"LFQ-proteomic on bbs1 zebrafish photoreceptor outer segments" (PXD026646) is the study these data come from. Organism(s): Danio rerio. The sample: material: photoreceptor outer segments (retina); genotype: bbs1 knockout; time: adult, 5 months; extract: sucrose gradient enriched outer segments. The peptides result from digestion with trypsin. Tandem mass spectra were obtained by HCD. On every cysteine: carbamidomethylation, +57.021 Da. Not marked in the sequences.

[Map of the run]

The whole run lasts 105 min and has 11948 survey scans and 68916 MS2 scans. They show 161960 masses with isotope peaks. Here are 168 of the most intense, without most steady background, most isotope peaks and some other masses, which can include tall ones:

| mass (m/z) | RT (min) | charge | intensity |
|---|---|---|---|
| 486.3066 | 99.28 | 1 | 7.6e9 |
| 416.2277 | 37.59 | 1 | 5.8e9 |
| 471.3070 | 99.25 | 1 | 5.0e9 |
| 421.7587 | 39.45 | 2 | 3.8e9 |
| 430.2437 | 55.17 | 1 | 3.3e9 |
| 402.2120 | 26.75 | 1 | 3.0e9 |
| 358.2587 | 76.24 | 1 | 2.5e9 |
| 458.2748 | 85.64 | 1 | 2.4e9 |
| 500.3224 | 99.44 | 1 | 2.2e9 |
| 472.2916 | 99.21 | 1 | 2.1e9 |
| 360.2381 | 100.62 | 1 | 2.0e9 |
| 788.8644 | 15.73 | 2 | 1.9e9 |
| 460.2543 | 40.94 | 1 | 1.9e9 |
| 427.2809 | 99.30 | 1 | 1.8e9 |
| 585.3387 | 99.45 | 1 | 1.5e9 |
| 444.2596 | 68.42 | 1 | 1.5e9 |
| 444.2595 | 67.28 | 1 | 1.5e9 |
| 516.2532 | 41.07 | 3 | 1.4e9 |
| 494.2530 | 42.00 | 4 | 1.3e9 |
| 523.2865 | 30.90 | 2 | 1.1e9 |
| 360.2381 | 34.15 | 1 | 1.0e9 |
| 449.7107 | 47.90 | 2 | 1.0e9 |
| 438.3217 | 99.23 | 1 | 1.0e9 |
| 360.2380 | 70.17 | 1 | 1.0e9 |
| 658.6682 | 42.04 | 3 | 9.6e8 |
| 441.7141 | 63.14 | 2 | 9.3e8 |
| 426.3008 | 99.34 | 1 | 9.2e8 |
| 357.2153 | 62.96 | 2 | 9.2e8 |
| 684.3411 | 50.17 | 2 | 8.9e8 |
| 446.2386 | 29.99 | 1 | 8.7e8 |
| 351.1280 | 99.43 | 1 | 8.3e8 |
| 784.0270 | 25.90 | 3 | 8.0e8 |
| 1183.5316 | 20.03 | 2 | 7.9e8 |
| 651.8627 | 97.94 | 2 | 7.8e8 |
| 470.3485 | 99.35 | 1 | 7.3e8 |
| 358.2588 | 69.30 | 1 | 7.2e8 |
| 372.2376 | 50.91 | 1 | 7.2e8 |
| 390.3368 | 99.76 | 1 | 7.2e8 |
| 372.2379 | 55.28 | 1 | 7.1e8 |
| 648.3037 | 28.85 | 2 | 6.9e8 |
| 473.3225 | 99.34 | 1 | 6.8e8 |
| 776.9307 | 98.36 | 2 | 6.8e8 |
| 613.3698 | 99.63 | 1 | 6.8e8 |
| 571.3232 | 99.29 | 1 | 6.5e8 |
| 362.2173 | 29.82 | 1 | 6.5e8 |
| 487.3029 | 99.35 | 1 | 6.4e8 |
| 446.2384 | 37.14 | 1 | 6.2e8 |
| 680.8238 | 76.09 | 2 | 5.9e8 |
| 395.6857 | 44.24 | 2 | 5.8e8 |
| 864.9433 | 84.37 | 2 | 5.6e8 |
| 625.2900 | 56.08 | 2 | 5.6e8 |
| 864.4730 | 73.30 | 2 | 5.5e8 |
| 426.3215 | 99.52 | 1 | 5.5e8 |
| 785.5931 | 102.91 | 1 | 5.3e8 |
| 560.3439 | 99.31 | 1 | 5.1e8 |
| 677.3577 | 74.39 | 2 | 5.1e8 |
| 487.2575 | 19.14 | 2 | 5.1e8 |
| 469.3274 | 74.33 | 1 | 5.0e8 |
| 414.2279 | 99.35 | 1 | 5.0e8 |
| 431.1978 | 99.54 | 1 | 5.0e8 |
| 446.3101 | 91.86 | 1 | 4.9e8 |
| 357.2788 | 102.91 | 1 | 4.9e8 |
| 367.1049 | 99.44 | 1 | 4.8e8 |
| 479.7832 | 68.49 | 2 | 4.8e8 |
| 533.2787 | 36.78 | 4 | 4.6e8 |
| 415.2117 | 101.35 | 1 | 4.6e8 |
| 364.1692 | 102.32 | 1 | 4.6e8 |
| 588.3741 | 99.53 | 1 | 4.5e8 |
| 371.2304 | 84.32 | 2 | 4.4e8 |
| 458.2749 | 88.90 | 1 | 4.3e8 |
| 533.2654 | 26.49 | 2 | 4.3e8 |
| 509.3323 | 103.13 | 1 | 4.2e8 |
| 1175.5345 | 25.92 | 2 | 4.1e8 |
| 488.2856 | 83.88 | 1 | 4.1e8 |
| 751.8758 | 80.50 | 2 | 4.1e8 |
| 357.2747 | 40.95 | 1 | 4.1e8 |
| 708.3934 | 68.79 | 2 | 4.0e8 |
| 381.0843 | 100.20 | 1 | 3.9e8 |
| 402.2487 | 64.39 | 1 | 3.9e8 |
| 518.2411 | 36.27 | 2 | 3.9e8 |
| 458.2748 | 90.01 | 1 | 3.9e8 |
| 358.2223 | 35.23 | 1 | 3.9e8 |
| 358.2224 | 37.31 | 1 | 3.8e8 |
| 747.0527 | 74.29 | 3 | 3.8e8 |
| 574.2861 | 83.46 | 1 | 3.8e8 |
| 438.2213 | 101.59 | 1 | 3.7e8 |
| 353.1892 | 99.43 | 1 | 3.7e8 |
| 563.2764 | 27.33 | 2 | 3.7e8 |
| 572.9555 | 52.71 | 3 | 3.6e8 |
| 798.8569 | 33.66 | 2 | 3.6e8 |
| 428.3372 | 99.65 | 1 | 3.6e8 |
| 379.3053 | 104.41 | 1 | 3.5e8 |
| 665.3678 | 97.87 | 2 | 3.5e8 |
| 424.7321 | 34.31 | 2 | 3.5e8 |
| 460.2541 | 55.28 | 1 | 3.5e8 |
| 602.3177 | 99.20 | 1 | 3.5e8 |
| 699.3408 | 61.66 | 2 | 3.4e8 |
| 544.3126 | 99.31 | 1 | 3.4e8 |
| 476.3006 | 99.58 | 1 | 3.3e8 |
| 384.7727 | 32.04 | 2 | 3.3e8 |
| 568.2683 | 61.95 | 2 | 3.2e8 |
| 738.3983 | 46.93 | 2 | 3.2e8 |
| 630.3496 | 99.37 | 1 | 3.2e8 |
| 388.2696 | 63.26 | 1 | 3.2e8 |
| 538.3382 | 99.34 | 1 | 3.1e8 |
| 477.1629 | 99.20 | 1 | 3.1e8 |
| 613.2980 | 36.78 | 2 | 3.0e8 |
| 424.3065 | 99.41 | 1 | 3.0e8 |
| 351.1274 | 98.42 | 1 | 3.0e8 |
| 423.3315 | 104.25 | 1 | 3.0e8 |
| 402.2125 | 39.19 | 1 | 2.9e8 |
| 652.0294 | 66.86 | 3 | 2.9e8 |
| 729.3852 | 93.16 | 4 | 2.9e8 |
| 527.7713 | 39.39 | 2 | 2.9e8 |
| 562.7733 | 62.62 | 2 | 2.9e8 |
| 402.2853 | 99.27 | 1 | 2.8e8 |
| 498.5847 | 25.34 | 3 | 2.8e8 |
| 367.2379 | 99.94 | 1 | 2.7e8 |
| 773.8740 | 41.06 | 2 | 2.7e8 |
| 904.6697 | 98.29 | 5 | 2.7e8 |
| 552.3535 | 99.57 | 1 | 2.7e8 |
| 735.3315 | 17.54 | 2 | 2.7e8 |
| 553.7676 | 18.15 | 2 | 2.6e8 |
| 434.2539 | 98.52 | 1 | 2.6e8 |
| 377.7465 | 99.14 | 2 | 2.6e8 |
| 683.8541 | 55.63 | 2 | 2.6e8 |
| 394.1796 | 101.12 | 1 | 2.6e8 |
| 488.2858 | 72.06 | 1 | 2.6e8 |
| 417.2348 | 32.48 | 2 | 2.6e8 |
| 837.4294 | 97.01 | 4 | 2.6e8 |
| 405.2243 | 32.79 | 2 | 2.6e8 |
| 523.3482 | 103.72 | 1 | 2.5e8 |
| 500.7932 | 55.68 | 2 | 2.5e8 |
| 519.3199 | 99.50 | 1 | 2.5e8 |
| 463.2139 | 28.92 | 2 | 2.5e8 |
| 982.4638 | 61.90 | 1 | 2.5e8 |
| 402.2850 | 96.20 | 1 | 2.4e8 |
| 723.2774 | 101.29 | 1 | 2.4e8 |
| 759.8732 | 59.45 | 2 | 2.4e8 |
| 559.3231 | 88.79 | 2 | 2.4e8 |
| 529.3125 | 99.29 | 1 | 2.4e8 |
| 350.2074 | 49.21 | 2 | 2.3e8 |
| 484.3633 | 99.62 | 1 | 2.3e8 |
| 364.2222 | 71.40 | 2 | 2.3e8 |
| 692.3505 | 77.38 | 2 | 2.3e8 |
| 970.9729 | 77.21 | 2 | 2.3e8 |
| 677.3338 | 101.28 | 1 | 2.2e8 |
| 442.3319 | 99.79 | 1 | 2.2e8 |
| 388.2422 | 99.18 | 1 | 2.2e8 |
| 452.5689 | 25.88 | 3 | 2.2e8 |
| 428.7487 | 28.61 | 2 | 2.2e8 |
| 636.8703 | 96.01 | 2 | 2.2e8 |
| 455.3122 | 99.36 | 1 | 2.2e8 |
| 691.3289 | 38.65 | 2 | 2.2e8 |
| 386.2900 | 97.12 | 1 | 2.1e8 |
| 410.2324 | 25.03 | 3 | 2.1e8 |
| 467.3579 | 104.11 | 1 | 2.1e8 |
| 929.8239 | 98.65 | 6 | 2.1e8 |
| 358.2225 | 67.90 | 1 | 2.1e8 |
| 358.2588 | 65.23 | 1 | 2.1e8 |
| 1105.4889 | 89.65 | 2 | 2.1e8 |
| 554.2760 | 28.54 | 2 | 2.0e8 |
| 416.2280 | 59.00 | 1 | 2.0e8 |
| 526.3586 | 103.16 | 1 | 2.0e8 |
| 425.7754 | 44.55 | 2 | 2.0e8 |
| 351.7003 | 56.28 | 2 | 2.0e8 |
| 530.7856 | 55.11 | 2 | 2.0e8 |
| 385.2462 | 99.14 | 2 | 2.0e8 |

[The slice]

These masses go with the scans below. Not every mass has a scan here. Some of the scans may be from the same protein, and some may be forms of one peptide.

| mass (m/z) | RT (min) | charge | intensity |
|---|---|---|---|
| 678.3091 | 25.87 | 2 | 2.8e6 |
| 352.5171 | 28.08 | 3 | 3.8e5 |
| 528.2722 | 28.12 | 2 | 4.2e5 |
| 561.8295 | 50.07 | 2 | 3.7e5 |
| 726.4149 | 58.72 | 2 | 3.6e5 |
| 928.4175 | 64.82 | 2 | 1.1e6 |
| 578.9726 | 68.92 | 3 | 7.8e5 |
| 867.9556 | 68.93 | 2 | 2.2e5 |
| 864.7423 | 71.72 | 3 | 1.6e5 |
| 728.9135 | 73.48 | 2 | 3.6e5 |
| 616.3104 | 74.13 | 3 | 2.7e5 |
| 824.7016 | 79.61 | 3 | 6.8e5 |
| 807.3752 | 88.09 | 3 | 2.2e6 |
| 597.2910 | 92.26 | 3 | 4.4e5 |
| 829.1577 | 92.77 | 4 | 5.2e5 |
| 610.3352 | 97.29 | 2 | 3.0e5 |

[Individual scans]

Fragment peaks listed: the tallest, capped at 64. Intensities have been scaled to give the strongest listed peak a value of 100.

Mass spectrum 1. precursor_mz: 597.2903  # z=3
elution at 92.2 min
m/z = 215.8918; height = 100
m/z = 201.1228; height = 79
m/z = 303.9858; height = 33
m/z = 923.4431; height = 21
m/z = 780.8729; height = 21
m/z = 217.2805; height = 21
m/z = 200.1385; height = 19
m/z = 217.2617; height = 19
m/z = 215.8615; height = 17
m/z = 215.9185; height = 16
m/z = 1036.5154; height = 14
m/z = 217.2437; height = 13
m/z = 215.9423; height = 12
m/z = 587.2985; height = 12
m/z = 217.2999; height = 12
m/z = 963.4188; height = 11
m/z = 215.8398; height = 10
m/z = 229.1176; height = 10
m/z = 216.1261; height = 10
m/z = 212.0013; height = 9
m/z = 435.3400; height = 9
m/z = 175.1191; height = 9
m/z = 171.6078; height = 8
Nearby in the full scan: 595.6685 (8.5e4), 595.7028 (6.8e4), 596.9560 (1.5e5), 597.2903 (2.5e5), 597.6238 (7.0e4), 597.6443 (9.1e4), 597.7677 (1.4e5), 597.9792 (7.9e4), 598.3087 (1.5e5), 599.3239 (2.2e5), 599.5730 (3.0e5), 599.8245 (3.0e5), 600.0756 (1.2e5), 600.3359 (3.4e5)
Likeliest peptide: DIGAMQHLLEFETER as its M+1 isotope
How sure: very likely
Annotation: 175.1191 = y1 | 201.1228 = a2 | 229.1176 = b2 | 587.2985 = y9²⁺ | 780.8729 = y13²⁺ | 923.4431 = y7 | 1036.5154 = y8

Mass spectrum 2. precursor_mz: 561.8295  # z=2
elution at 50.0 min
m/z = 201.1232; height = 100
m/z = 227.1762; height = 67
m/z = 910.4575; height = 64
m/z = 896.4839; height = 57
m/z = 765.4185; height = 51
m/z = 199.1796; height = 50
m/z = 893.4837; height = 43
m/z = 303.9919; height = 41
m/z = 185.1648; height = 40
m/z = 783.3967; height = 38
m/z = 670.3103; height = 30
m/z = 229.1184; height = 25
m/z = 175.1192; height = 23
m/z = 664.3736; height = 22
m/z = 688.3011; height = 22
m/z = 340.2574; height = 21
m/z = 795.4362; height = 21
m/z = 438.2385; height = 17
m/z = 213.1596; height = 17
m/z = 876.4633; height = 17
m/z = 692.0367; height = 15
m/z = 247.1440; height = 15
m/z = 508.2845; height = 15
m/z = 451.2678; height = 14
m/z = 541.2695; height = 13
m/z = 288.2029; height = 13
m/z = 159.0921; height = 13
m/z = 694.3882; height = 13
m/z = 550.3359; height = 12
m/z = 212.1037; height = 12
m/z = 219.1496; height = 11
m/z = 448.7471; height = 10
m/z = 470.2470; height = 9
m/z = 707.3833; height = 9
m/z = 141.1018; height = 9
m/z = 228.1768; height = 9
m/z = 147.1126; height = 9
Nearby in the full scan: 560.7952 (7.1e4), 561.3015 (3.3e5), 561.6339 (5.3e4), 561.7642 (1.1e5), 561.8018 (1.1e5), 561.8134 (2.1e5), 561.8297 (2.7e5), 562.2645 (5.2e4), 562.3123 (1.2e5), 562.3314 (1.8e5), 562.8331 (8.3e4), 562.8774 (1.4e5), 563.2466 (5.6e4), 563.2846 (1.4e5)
Likeliest peptide: ILLLEAGHEK
How sure: near certain
Annotation: 147.1126 = y1 | 199.1796 = a2 | 227.1762 = b2 | 228.1768 = b2 iso1 | 340.2574 = b3 | 448.7471 = y8²⁺ | 541.2695 = y5 | 670.3103 = y6 | 783.3967 = y7 | 896.4839 = y8

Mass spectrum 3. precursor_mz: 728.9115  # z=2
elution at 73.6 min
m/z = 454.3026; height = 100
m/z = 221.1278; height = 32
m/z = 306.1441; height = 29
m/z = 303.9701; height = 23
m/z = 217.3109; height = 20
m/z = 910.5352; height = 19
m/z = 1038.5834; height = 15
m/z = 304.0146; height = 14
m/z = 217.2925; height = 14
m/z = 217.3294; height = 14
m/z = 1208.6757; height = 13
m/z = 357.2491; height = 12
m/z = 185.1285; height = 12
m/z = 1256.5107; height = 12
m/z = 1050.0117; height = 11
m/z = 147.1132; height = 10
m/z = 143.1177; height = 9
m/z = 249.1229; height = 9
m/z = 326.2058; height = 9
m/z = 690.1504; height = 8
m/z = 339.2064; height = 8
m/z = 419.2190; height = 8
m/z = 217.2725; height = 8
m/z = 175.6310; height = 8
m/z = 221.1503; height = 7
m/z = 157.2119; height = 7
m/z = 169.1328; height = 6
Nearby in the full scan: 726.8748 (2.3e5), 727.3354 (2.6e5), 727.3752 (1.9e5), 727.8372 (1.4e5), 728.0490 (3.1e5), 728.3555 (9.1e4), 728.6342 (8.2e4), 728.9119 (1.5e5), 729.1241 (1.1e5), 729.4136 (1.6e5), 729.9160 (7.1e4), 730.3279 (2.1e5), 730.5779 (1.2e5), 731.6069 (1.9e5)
Likeliest peptide: TFGLQATNAVPPLK
How sure: near certain
Annotation: 147.1132 = y1 | 221.1278 = a2 | 249.1229 = b2 | 306.1441 = b3 | 357.2491 = y3 | 454.3026 = y4 | 910.5352 = y9 | 1038.5834 = y10

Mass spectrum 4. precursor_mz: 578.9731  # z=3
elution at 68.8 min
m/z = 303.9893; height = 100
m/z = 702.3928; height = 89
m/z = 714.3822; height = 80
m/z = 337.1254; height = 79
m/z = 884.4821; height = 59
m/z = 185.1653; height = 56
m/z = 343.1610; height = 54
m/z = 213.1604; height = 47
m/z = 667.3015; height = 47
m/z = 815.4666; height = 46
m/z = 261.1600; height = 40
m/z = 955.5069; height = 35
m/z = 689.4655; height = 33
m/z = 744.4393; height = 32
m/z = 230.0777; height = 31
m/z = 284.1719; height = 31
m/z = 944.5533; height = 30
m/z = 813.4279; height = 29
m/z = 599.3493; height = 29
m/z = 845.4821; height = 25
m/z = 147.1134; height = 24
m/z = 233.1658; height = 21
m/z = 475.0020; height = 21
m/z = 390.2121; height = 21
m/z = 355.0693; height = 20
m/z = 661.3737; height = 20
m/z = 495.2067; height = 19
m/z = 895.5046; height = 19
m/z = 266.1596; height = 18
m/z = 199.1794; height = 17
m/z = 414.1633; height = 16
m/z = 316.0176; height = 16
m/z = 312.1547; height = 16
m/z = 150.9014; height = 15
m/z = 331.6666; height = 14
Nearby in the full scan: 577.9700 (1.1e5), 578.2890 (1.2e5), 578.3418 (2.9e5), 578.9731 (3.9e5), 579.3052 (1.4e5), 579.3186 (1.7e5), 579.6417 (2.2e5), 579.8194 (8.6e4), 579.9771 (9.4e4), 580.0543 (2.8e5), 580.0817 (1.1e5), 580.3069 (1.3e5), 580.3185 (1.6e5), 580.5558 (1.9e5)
Likeliest peptide: DPNSPGVLAAVDTTIHK
How sure: near certain
Annotation: 147.1134 = y1 | 266.1596 = y2-H2O | 284.1719 = y2 | 414.1633 = b4 | 599.3493 = y5 | 661.3737 = y13²⁺ | 667.3015 = b7 | 714.3822 = y6 | 884.4821 = y8 | 955.5069 = y9
Probable co-eluting peptide: NDLIQALSQR/2 at m/z 579.32, with 230.0777 = b2 | 343.1610 = b3 | 390.2121 = y3 | 702.3928 = y6 | 815.4666 = y7

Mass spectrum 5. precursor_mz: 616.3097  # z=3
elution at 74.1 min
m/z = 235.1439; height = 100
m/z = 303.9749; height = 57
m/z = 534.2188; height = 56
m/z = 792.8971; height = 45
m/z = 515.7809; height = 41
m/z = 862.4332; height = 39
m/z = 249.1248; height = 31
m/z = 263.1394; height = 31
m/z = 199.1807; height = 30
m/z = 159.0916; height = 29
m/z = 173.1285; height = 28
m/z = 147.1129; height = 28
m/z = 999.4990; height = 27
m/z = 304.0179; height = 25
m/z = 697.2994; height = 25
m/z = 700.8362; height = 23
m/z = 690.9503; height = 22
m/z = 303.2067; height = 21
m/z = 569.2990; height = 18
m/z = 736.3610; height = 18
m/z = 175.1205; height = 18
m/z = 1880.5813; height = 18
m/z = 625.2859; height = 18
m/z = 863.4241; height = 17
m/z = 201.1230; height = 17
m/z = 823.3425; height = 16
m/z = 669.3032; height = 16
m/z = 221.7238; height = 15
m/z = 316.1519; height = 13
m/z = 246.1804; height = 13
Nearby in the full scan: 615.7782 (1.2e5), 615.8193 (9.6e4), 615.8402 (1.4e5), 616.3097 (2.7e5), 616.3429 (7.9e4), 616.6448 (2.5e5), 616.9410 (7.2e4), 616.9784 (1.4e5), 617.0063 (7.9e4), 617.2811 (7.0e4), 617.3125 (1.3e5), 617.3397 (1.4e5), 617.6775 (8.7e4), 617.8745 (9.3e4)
Likeliest peptide: YVLAGMNVHPAEFDGVK
How sure: near certain
Annotation: 147.1129 = y1 | 235.1439 = a2 | 246.1804 = y2 | 263.1394 = b2 | 303.2067 = y3 | 700.8362 = y13²⁺ | 736.3610 = y14²⁺ | 792.8971 = y15²⁺ | 862.4332 = y8 | 999.4990 = y9

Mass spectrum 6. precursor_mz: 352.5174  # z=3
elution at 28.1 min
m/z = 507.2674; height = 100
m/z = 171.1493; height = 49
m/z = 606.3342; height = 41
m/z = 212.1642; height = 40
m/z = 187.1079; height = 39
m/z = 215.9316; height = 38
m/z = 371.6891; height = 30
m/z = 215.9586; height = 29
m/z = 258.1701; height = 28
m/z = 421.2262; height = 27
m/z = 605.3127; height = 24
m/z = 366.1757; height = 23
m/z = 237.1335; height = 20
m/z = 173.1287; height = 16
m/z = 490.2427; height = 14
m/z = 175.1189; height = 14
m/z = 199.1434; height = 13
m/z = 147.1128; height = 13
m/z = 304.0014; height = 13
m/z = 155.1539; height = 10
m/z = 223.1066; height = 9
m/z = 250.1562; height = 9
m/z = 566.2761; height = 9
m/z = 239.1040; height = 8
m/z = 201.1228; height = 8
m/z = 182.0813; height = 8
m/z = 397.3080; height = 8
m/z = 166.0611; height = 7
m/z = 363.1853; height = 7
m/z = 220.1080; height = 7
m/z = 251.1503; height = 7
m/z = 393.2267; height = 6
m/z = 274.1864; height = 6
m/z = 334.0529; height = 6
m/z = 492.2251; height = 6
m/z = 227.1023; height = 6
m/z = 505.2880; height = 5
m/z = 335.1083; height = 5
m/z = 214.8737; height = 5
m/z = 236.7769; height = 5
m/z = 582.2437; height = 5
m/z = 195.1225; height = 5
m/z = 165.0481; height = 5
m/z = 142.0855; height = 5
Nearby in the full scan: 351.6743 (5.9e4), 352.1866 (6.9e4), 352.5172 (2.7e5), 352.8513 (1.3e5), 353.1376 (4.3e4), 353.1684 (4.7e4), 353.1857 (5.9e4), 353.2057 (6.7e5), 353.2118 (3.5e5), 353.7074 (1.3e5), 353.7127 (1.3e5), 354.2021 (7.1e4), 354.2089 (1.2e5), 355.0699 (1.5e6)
Likeliest peptide: DVVHIESEK
How sure: near certain
Annotation: 147.1128 = y1 | 187.1079 = a2 | 363.1853 = y3 | 371.6891 = y6²⁺ | 421.2262 = y7²⁺ | 492.2251 = y4 | 605.3127 = y5

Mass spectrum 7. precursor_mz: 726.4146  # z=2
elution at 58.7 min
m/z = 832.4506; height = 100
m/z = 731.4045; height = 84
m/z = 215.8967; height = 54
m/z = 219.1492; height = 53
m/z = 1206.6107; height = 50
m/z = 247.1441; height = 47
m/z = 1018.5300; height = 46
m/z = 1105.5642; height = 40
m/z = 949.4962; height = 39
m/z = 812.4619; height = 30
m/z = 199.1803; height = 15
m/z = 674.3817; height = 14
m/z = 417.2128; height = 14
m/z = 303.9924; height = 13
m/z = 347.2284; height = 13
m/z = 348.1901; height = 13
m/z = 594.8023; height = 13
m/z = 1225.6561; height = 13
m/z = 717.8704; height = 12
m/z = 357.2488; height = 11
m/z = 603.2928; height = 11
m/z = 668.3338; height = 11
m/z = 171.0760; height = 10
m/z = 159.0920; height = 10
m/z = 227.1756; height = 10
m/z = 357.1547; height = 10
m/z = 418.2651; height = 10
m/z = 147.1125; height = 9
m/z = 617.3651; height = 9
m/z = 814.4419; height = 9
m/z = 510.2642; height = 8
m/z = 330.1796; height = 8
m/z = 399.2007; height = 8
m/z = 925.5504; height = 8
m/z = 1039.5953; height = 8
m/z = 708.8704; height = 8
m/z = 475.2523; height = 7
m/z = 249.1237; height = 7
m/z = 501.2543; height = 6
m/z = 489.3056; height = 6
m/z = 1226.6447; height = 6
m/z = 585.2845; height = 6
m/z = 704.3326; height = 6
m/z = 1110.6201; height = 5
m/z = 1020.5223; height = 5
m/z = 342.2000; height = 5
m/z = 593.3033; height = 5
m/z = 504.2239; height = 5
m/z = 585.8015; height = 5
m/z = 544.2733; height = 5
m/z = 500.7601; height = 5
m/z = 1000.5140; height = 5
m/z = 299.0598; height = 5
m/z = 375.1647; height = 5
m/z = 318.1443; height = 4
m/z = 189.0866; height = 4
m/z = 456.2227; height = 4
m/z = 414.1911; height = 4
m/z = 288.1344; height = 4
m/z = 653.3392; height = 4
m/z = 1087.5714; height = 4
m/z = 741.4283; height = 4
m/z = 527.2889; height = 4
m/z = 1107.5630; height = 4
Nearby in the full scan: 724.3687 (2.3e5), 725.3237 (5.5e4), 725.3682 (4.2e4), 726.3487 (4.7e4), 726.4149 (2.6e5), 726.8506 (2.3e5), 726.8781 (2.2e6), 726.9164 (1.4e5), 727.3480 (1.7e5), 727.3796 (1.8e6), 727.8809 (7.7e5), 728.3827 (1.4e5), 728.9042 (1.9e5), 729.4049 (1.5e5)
Likeliest peptide: LLDANIAQQQPLK
How sure: near certain
Annotation: 147.1125 = y1 | 199.1803 = a2 | 227.1756 = b2 | 342.2000 = b3 | 357.2488 = y3 | 510.2642 = b5-NH3 | 527.2889 = b5 | 741.4283 = y6 | 812.4619 = y7 | 925.5504 = y8 | 949.4962 = b9-H2O | 1039.5953 = y9 | 1110.6201 = y10 | 1225.6561 = y11

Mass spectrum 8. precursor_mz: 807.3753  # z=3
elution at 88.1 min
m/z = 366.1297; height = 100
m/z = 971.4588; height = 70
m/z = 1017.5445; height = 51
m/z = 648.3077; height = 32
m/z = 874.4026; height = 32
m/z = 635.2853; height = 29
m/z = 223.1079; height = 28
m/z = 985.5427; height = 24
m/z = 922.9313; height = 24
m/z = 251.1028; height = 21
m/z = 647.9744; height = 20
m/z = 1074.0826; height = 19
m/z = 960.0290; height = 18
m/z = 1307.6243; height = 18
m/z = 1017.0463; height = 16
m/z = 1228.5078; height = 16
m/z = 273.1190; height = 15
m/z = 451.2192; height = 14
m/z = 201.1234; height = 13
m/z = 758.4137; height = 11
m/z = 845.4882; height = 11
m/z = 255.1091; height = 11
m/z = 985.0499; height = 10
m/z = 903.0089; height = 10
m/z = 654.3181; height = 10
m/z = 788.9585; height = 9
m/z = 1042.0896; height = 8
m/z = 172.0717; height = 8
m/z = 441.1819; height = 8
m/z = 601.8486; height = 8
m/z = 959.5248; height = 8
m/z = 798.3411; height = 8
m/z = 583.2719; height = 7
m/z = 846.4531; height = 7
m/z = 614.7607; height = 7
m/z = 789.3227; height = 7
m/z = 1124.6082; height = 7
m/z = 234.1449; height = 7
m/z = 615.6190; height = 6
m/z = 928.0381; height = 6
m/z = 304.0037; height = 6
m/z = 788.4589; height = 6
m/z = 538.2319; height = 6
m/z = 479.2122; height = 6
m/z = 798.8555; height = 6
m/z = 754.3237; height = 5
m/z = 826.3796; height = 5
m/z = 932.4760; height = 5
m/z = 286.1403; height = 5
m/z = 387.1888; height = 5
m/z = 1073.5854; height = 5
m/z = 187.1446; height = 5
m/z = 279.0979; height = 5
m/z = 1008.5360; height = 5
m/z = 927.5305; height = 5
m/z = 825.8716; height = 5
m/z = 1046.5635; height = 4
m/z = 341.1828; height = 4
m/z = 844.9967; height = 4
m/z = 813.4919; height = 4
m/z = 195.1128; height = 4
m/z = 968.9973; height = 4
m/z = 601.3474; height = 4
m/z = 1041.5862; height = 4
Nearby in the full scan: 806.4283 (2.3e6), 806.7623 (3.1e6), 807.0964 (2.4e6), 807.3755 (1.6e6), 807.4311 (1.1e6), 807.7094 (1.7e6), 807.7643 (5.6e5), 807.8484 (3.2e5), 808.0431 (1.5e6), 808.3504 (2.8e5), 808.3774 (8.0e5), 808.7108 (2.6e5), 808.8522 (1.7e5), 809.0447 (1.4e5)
Likeliest peptide: SYDIPPPPMDPEHDFYTAISK
How sure: very likely
Annotation: 201.1234 = y4-NH3²⁺ | 223.1079 = a2 | 234.1449 = y2 | 251.1028 = b2 | 366.1297 = b3 | 441.1819 = internal-PPMD | 451.2192 = a4 | 479.2122 = b4 | 538.2319 = internal-PPPMD | 635.2853 = internal-PPPPMD | 654.3181 = y11²⁺ | 789.3227 = internal-PEHDFY | 825.8716 = y14²⁺ | 826.3796 = y14²⁺ iso1 | 874.4026 = y15²⁺ | 922.9313 = y16²⁺ | 971.4588 = y17²⁺ | 1307.6243 = y11

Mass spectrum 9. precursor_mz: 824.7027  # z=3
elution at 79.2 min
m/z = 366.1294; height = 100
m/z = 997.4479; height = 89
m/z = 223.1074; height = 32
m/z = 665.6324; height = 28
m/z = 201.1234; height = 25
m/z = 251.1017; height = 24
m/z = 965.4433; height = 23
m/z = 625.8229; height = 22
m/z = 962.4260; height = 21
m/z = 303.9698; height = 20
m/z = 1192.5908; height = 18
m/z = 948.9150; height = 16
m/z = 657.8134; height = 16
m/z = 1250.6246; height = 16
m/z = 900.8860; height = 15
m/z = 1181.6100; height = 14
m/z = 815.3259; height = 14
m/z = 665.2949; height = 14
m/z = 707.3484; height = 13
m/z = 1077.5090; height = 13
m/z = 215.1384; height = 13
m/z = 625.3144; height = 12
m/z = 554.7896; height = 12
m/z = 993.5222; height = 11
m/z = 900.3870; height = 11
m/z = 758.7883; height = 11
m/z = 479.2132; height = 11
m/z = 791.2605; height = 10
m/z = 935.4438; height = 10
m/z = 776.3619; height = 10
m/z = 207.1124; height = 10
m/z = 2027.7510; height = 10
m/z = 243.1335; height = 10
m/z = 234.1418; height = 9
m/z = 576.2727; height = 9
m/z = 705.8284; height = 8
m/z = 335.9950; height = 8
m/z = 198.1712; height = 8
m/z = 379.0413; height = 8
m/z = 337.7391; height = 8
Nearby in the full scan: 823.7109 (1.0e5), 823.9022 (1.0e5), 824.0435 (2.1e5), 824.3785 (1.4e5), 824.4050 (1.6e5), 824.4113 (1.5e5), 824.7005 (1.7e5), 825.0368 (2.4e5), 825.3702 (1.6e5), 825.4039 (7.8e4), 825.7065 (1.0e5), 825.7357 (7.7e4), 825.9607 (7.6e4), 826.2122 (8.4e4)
Likeliest peptide: SYDIPPPSM[Oxidation]DEDHDFYSIISK
How sure: very likely
Annotation: 201.1234 = internal-SI | 223.1074 = a2 | 234.1418 = y2 | 251.1017 = b2 | 366.1294 = b3 | 479.2132 = b4 | 576.2727 = b5 | 900.3870 = y15²⁺ | 900.8860 = y15²⁺ iso1 | 948.9150 = y16²⁺ | 965.4433 = y17-CH4SO²⁺ | 997.4479 = y17²⁺

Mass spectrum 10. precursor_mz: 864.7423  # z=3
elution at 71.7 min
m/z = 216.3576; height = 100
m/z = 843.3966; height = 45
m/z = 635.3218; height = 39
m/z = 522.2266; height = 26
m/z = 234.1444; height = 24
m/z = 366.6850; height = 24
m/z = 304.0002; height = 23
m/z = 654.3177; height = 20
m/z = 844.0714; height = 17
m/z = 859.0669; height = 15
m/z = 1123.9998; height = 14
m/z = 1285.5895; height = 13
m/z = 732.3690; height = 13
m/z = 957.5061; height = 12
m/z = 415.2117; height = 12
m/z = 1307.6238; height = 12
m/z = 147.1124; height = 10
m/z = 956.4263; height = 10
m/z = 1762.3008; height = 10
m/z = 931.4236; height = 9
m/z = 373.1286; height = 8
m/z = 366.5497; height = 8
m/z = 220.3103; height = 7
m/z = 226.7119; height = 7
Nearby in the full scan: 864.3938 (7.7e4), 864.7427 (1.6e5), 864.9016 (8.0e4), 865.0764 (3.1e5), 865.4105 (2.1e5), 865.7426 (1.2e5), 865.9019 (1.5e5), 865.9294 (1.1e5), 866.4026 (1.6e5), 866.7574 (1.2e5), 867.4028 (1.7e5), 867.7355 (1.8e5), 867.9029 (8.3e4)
Relative to scan 8, the neutral mass is about 172.10 Da heavier. Recurring here: scan 8's y2, y11 and y11²⁺.
Likeliest peptide: RSYDIPPPPM[Oxidation]DPEHDFYTAISK
How sure: very likely
Annotation: 147.1124 = y1 | 234.1444 = y2 | 366.6850 = b6²⁺ | 415.2117 = b7²⁺ | 522.2266 = b4 | 635.3218 = b5 | 654.3177 = y11²⁺ | 732.3690 = b6 | 859.0669 = parent-NH3³⁺ | 1285.5895 = b11 | 1307.6238 = y11

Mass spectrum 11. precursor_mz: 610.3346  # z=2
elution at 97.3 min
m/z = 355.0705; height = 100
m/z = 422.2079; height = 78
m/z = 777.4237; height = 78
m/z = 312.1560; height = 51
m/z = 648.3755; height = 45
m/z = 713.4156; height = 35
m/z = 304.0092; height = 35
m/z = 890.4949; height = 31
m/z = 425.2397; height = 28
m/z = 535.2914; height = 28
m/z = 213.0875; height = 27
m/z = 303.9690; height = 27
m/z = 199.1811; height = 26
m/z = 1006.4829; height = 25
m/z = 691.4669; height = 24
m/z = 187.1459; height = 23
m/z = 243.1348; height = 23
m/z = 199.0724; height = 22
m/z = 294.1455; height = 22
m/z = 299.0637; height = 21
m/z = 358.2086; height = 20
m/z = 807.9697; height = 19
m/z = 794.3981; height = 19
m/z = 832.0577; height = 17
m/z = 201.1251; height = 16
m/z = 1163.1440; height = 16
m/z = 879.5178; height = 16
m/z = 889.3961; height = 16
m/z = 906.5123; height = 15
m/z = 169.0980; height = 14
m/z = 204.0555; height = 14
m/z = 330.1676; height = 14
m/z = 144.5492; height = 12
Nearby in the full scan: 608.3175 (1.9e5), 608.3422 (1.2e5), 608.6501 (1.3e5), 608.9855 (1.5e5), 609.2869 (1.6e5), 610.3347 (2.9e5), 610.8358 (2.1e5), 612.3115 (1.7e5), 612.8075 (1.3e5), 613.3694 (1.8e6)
Likeliest peptide: ESLLELLGAM[Oxidation]K
How sure: near certain
Annotation: 199.0724 = b2-H2O | 201.1251 = internal-SL | 243.1348 = internal-LE | 294.1455 = y2 | 312.1560 = b3-H2O | 330.1676 = b3 | 358.2086 = y4-CH4SO | 422.2079 = y4 | 425.2397 = b4-H2O | 535.2914 = y5 | 648.3755 = y6 | 713.4156 = y7-CH4SO | 777.4237 = y7 | 890.4949 = y8

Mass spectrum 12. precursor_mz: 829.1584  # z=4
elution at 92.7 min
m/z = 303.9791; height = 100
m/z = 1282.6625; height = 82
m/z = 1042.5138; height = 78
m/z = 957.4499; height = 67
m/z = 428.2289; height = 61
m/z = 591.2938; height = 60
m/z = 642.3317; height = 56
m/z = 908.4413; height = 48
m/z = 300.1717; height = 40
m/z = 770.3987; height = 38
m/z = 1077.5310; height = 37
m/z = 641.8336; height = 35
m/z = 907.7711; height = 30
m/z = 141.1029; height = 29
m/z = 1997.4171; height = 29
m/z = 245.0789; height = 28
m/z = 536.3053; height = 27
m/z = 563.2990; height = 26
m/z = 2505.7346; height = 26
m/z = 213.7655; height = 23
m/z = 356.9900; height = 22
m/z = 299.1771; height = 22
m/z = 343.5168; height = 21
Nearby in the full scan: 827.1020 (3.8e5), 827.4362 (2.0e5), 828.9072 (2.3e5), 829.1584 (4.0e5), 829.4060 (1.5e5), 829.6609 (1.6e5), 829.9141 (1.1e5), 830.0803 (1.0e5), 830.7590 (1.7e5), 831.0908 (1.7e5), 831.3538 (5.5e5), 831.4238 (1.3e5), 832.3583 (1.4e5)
Likeliest peptide: LWQYPINNEAGLDEEASVPFHEHVFLEK as its M+2 isotope
How sure: very likely
Annotation: 245.0789 = internal-DE | 300.1717 = b2 | 428.2289 = b3 | 536.3053 = y4 | 563.2990 = a4 | 591.2938 = b4 | 641.8336 = y10²⁺ | 642.3317 = y10²⁺ iso1 | 770.3987 = y13²⁺ | 907.7711 = y24³⁺ | 1077.5310 = y19²⁺ | 1282.6625 = y10

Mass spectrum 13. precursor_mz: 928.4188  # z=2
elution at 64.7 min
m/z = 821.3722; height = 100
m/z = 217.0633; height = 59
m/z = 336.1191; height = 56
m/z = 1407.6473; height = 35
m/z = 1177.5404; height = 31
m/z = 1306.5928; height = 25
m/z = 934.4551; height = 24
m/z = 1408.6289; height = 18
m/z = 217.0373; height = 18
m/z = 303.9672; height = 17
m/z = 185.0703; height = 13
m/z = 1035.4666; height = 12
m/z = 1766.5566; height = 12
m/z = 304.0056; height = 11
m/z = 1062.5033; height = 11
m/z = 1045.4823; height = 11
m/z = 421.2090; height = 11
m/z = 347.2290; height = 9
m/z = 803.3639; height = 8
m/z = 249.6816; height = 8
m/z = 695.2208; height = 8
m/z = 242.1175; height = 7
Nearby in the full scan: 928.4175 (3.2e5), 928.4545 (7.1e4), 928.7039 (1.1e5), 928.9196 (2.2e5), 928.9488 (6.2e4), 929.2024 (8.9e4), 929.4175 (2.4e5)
Likeliest peptide: unknown

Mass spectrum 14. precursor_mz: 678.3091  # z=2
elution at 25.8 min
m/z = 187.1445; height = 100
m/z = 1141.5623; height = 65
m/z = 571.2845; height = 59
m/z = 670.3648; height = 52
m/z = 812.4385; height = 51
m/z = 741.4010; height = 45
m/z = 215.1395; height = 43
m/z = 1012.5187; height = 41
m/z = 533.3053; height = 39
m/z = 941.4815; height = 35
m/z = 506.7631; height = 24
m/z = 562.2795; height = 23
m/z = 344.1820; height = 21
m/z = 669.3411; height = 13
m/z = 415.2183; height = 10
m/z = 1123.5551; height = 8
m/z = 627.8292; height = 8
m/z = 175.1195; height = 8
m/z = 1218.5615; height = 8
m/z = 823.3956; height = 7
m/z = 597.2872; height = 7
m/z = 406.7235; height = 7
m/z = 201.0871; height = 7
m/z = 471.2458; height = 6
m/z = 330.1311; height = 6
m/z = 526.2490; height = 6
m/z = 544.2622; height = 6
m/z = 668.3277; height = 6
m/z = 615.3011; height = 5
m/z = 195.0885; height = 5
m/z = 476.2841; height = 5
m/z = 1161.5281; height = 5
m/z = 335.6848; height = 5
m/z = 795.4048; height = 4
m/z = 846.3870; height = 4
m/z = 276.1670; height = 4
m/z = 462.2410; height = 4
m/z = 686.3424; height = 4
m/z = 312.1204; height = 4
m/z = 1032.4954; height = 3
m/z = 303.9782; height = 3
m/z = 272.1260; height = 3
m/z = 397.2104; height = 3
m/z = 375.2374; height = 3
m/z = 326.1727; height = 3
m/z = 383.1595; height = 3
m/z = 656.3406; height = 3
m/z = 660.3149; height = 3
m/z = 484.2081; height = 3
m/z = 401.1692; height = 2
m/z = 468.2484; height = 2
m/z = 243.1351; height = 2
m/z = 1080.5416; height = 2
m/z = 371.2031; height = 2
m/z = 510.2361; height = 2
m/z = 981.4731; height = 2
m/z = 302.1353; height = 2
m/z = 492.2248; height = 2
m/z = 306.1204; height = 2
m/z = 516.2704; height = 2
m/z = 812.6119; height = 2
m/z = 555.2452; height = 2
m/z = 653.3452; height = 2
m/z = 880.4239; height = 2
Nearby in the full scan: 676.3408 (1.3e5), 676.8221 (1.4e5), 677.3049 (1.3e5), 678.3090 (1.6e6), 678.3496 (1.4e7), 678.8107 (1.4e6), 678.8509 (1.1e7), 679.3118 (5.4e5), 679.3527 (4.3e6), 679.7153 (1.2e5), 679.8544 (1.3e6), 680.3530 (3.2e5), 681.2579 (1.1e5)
Likeliest peptide: HGESVWNQENR
How sure: very likely
Annotation: 175.1195 = y1 | 195.0885 = b2 | 306.1204 = b3-H2O | 492.2248 = b5-H2O | 510.2361 = b5 | 660.3149 = y5 | 846.3870 = y6 | 1032.4954 = y8 | 1161.5281 = y9 | 1218.5615 = y10

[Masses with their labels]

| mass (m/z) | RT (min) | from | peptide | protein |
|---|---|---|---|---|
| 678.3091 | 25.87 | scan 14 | HGESVWNQENR | pgam1b |
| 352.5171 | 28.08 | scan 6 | DVVHIESEK | pdia5 |
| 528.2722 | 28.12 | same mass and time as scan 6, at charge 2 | DVVHIESEK | pdia5 |
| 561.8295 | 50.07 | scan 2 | ILLLEAGHEK | coq6 |
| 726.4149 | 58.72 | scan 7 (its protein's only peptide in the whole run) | LLDANIAQQQPLK | erap1b (rests on one peptide) |
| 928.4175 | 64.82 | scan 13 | not assigned | - |
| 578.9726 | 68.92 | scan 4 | DPNSPGVLAAVDTTIHK | pdia5 |
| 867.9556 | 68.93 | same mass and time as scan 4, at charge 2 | DPNSPGVLAAVDTTIHK | pdia5 |
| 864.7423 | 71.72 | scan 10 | RSYDIPPPPM[Oxidation]DPEHDFYTAISK | pgam1b |
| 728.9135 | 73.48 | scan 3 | TFGLQATNAVPPLK | coq6 |
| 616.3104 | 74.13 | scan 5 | YVLAGMNVHPAEFDGVK | pdia5 |
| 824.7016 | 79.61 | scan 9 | SYDIPPPSM[Oxidation]DEDHDFYSIISK | a variant or close relative of pgam1b |
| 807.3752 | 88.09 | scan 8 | SYDIPPPPMDPEHDFYTAISK | pgam1b |
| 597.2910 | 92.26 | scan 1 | DIGAMQHLLEFETER as its M+1 isotope | coq6 |
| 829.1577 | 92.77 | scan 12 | LWQYPINNEAGLDEEASVPFHEHVFLEK as its M+2 isotope | mrps31 |
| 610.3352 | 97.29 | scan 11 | ESLLELLGAM[Oxidation]K | mrps31 |

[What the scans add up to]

- Scans 1, 2 and 3: 3 peptides of Ubiquinone biosynthesis monooxygenase COQ6, mitochondrial (coq6, F1RAX8). These scans cover residues 80-89, 418-432 and 462-475 of its 484 residues.
- Scans 4, 5 and 6: 3 peptides of Protein disulfide-isomerase A5 (pdia5, A8WG75). These scans cover residues 160-168, 211-227 and 333-349 of its 528 residues.
- Scans 8, 9, 10 and 14: 4 peptides of Phosphoglycerate mutase (pgam1b, B8A4H6) or of its close relatives.
- Scans 11 and 12: 2 peptides of Small ribosomal subunit protein mS31 (mrps31, A2BEP0). These scans cover residues 131-141 and 345-372 of its 428 residues.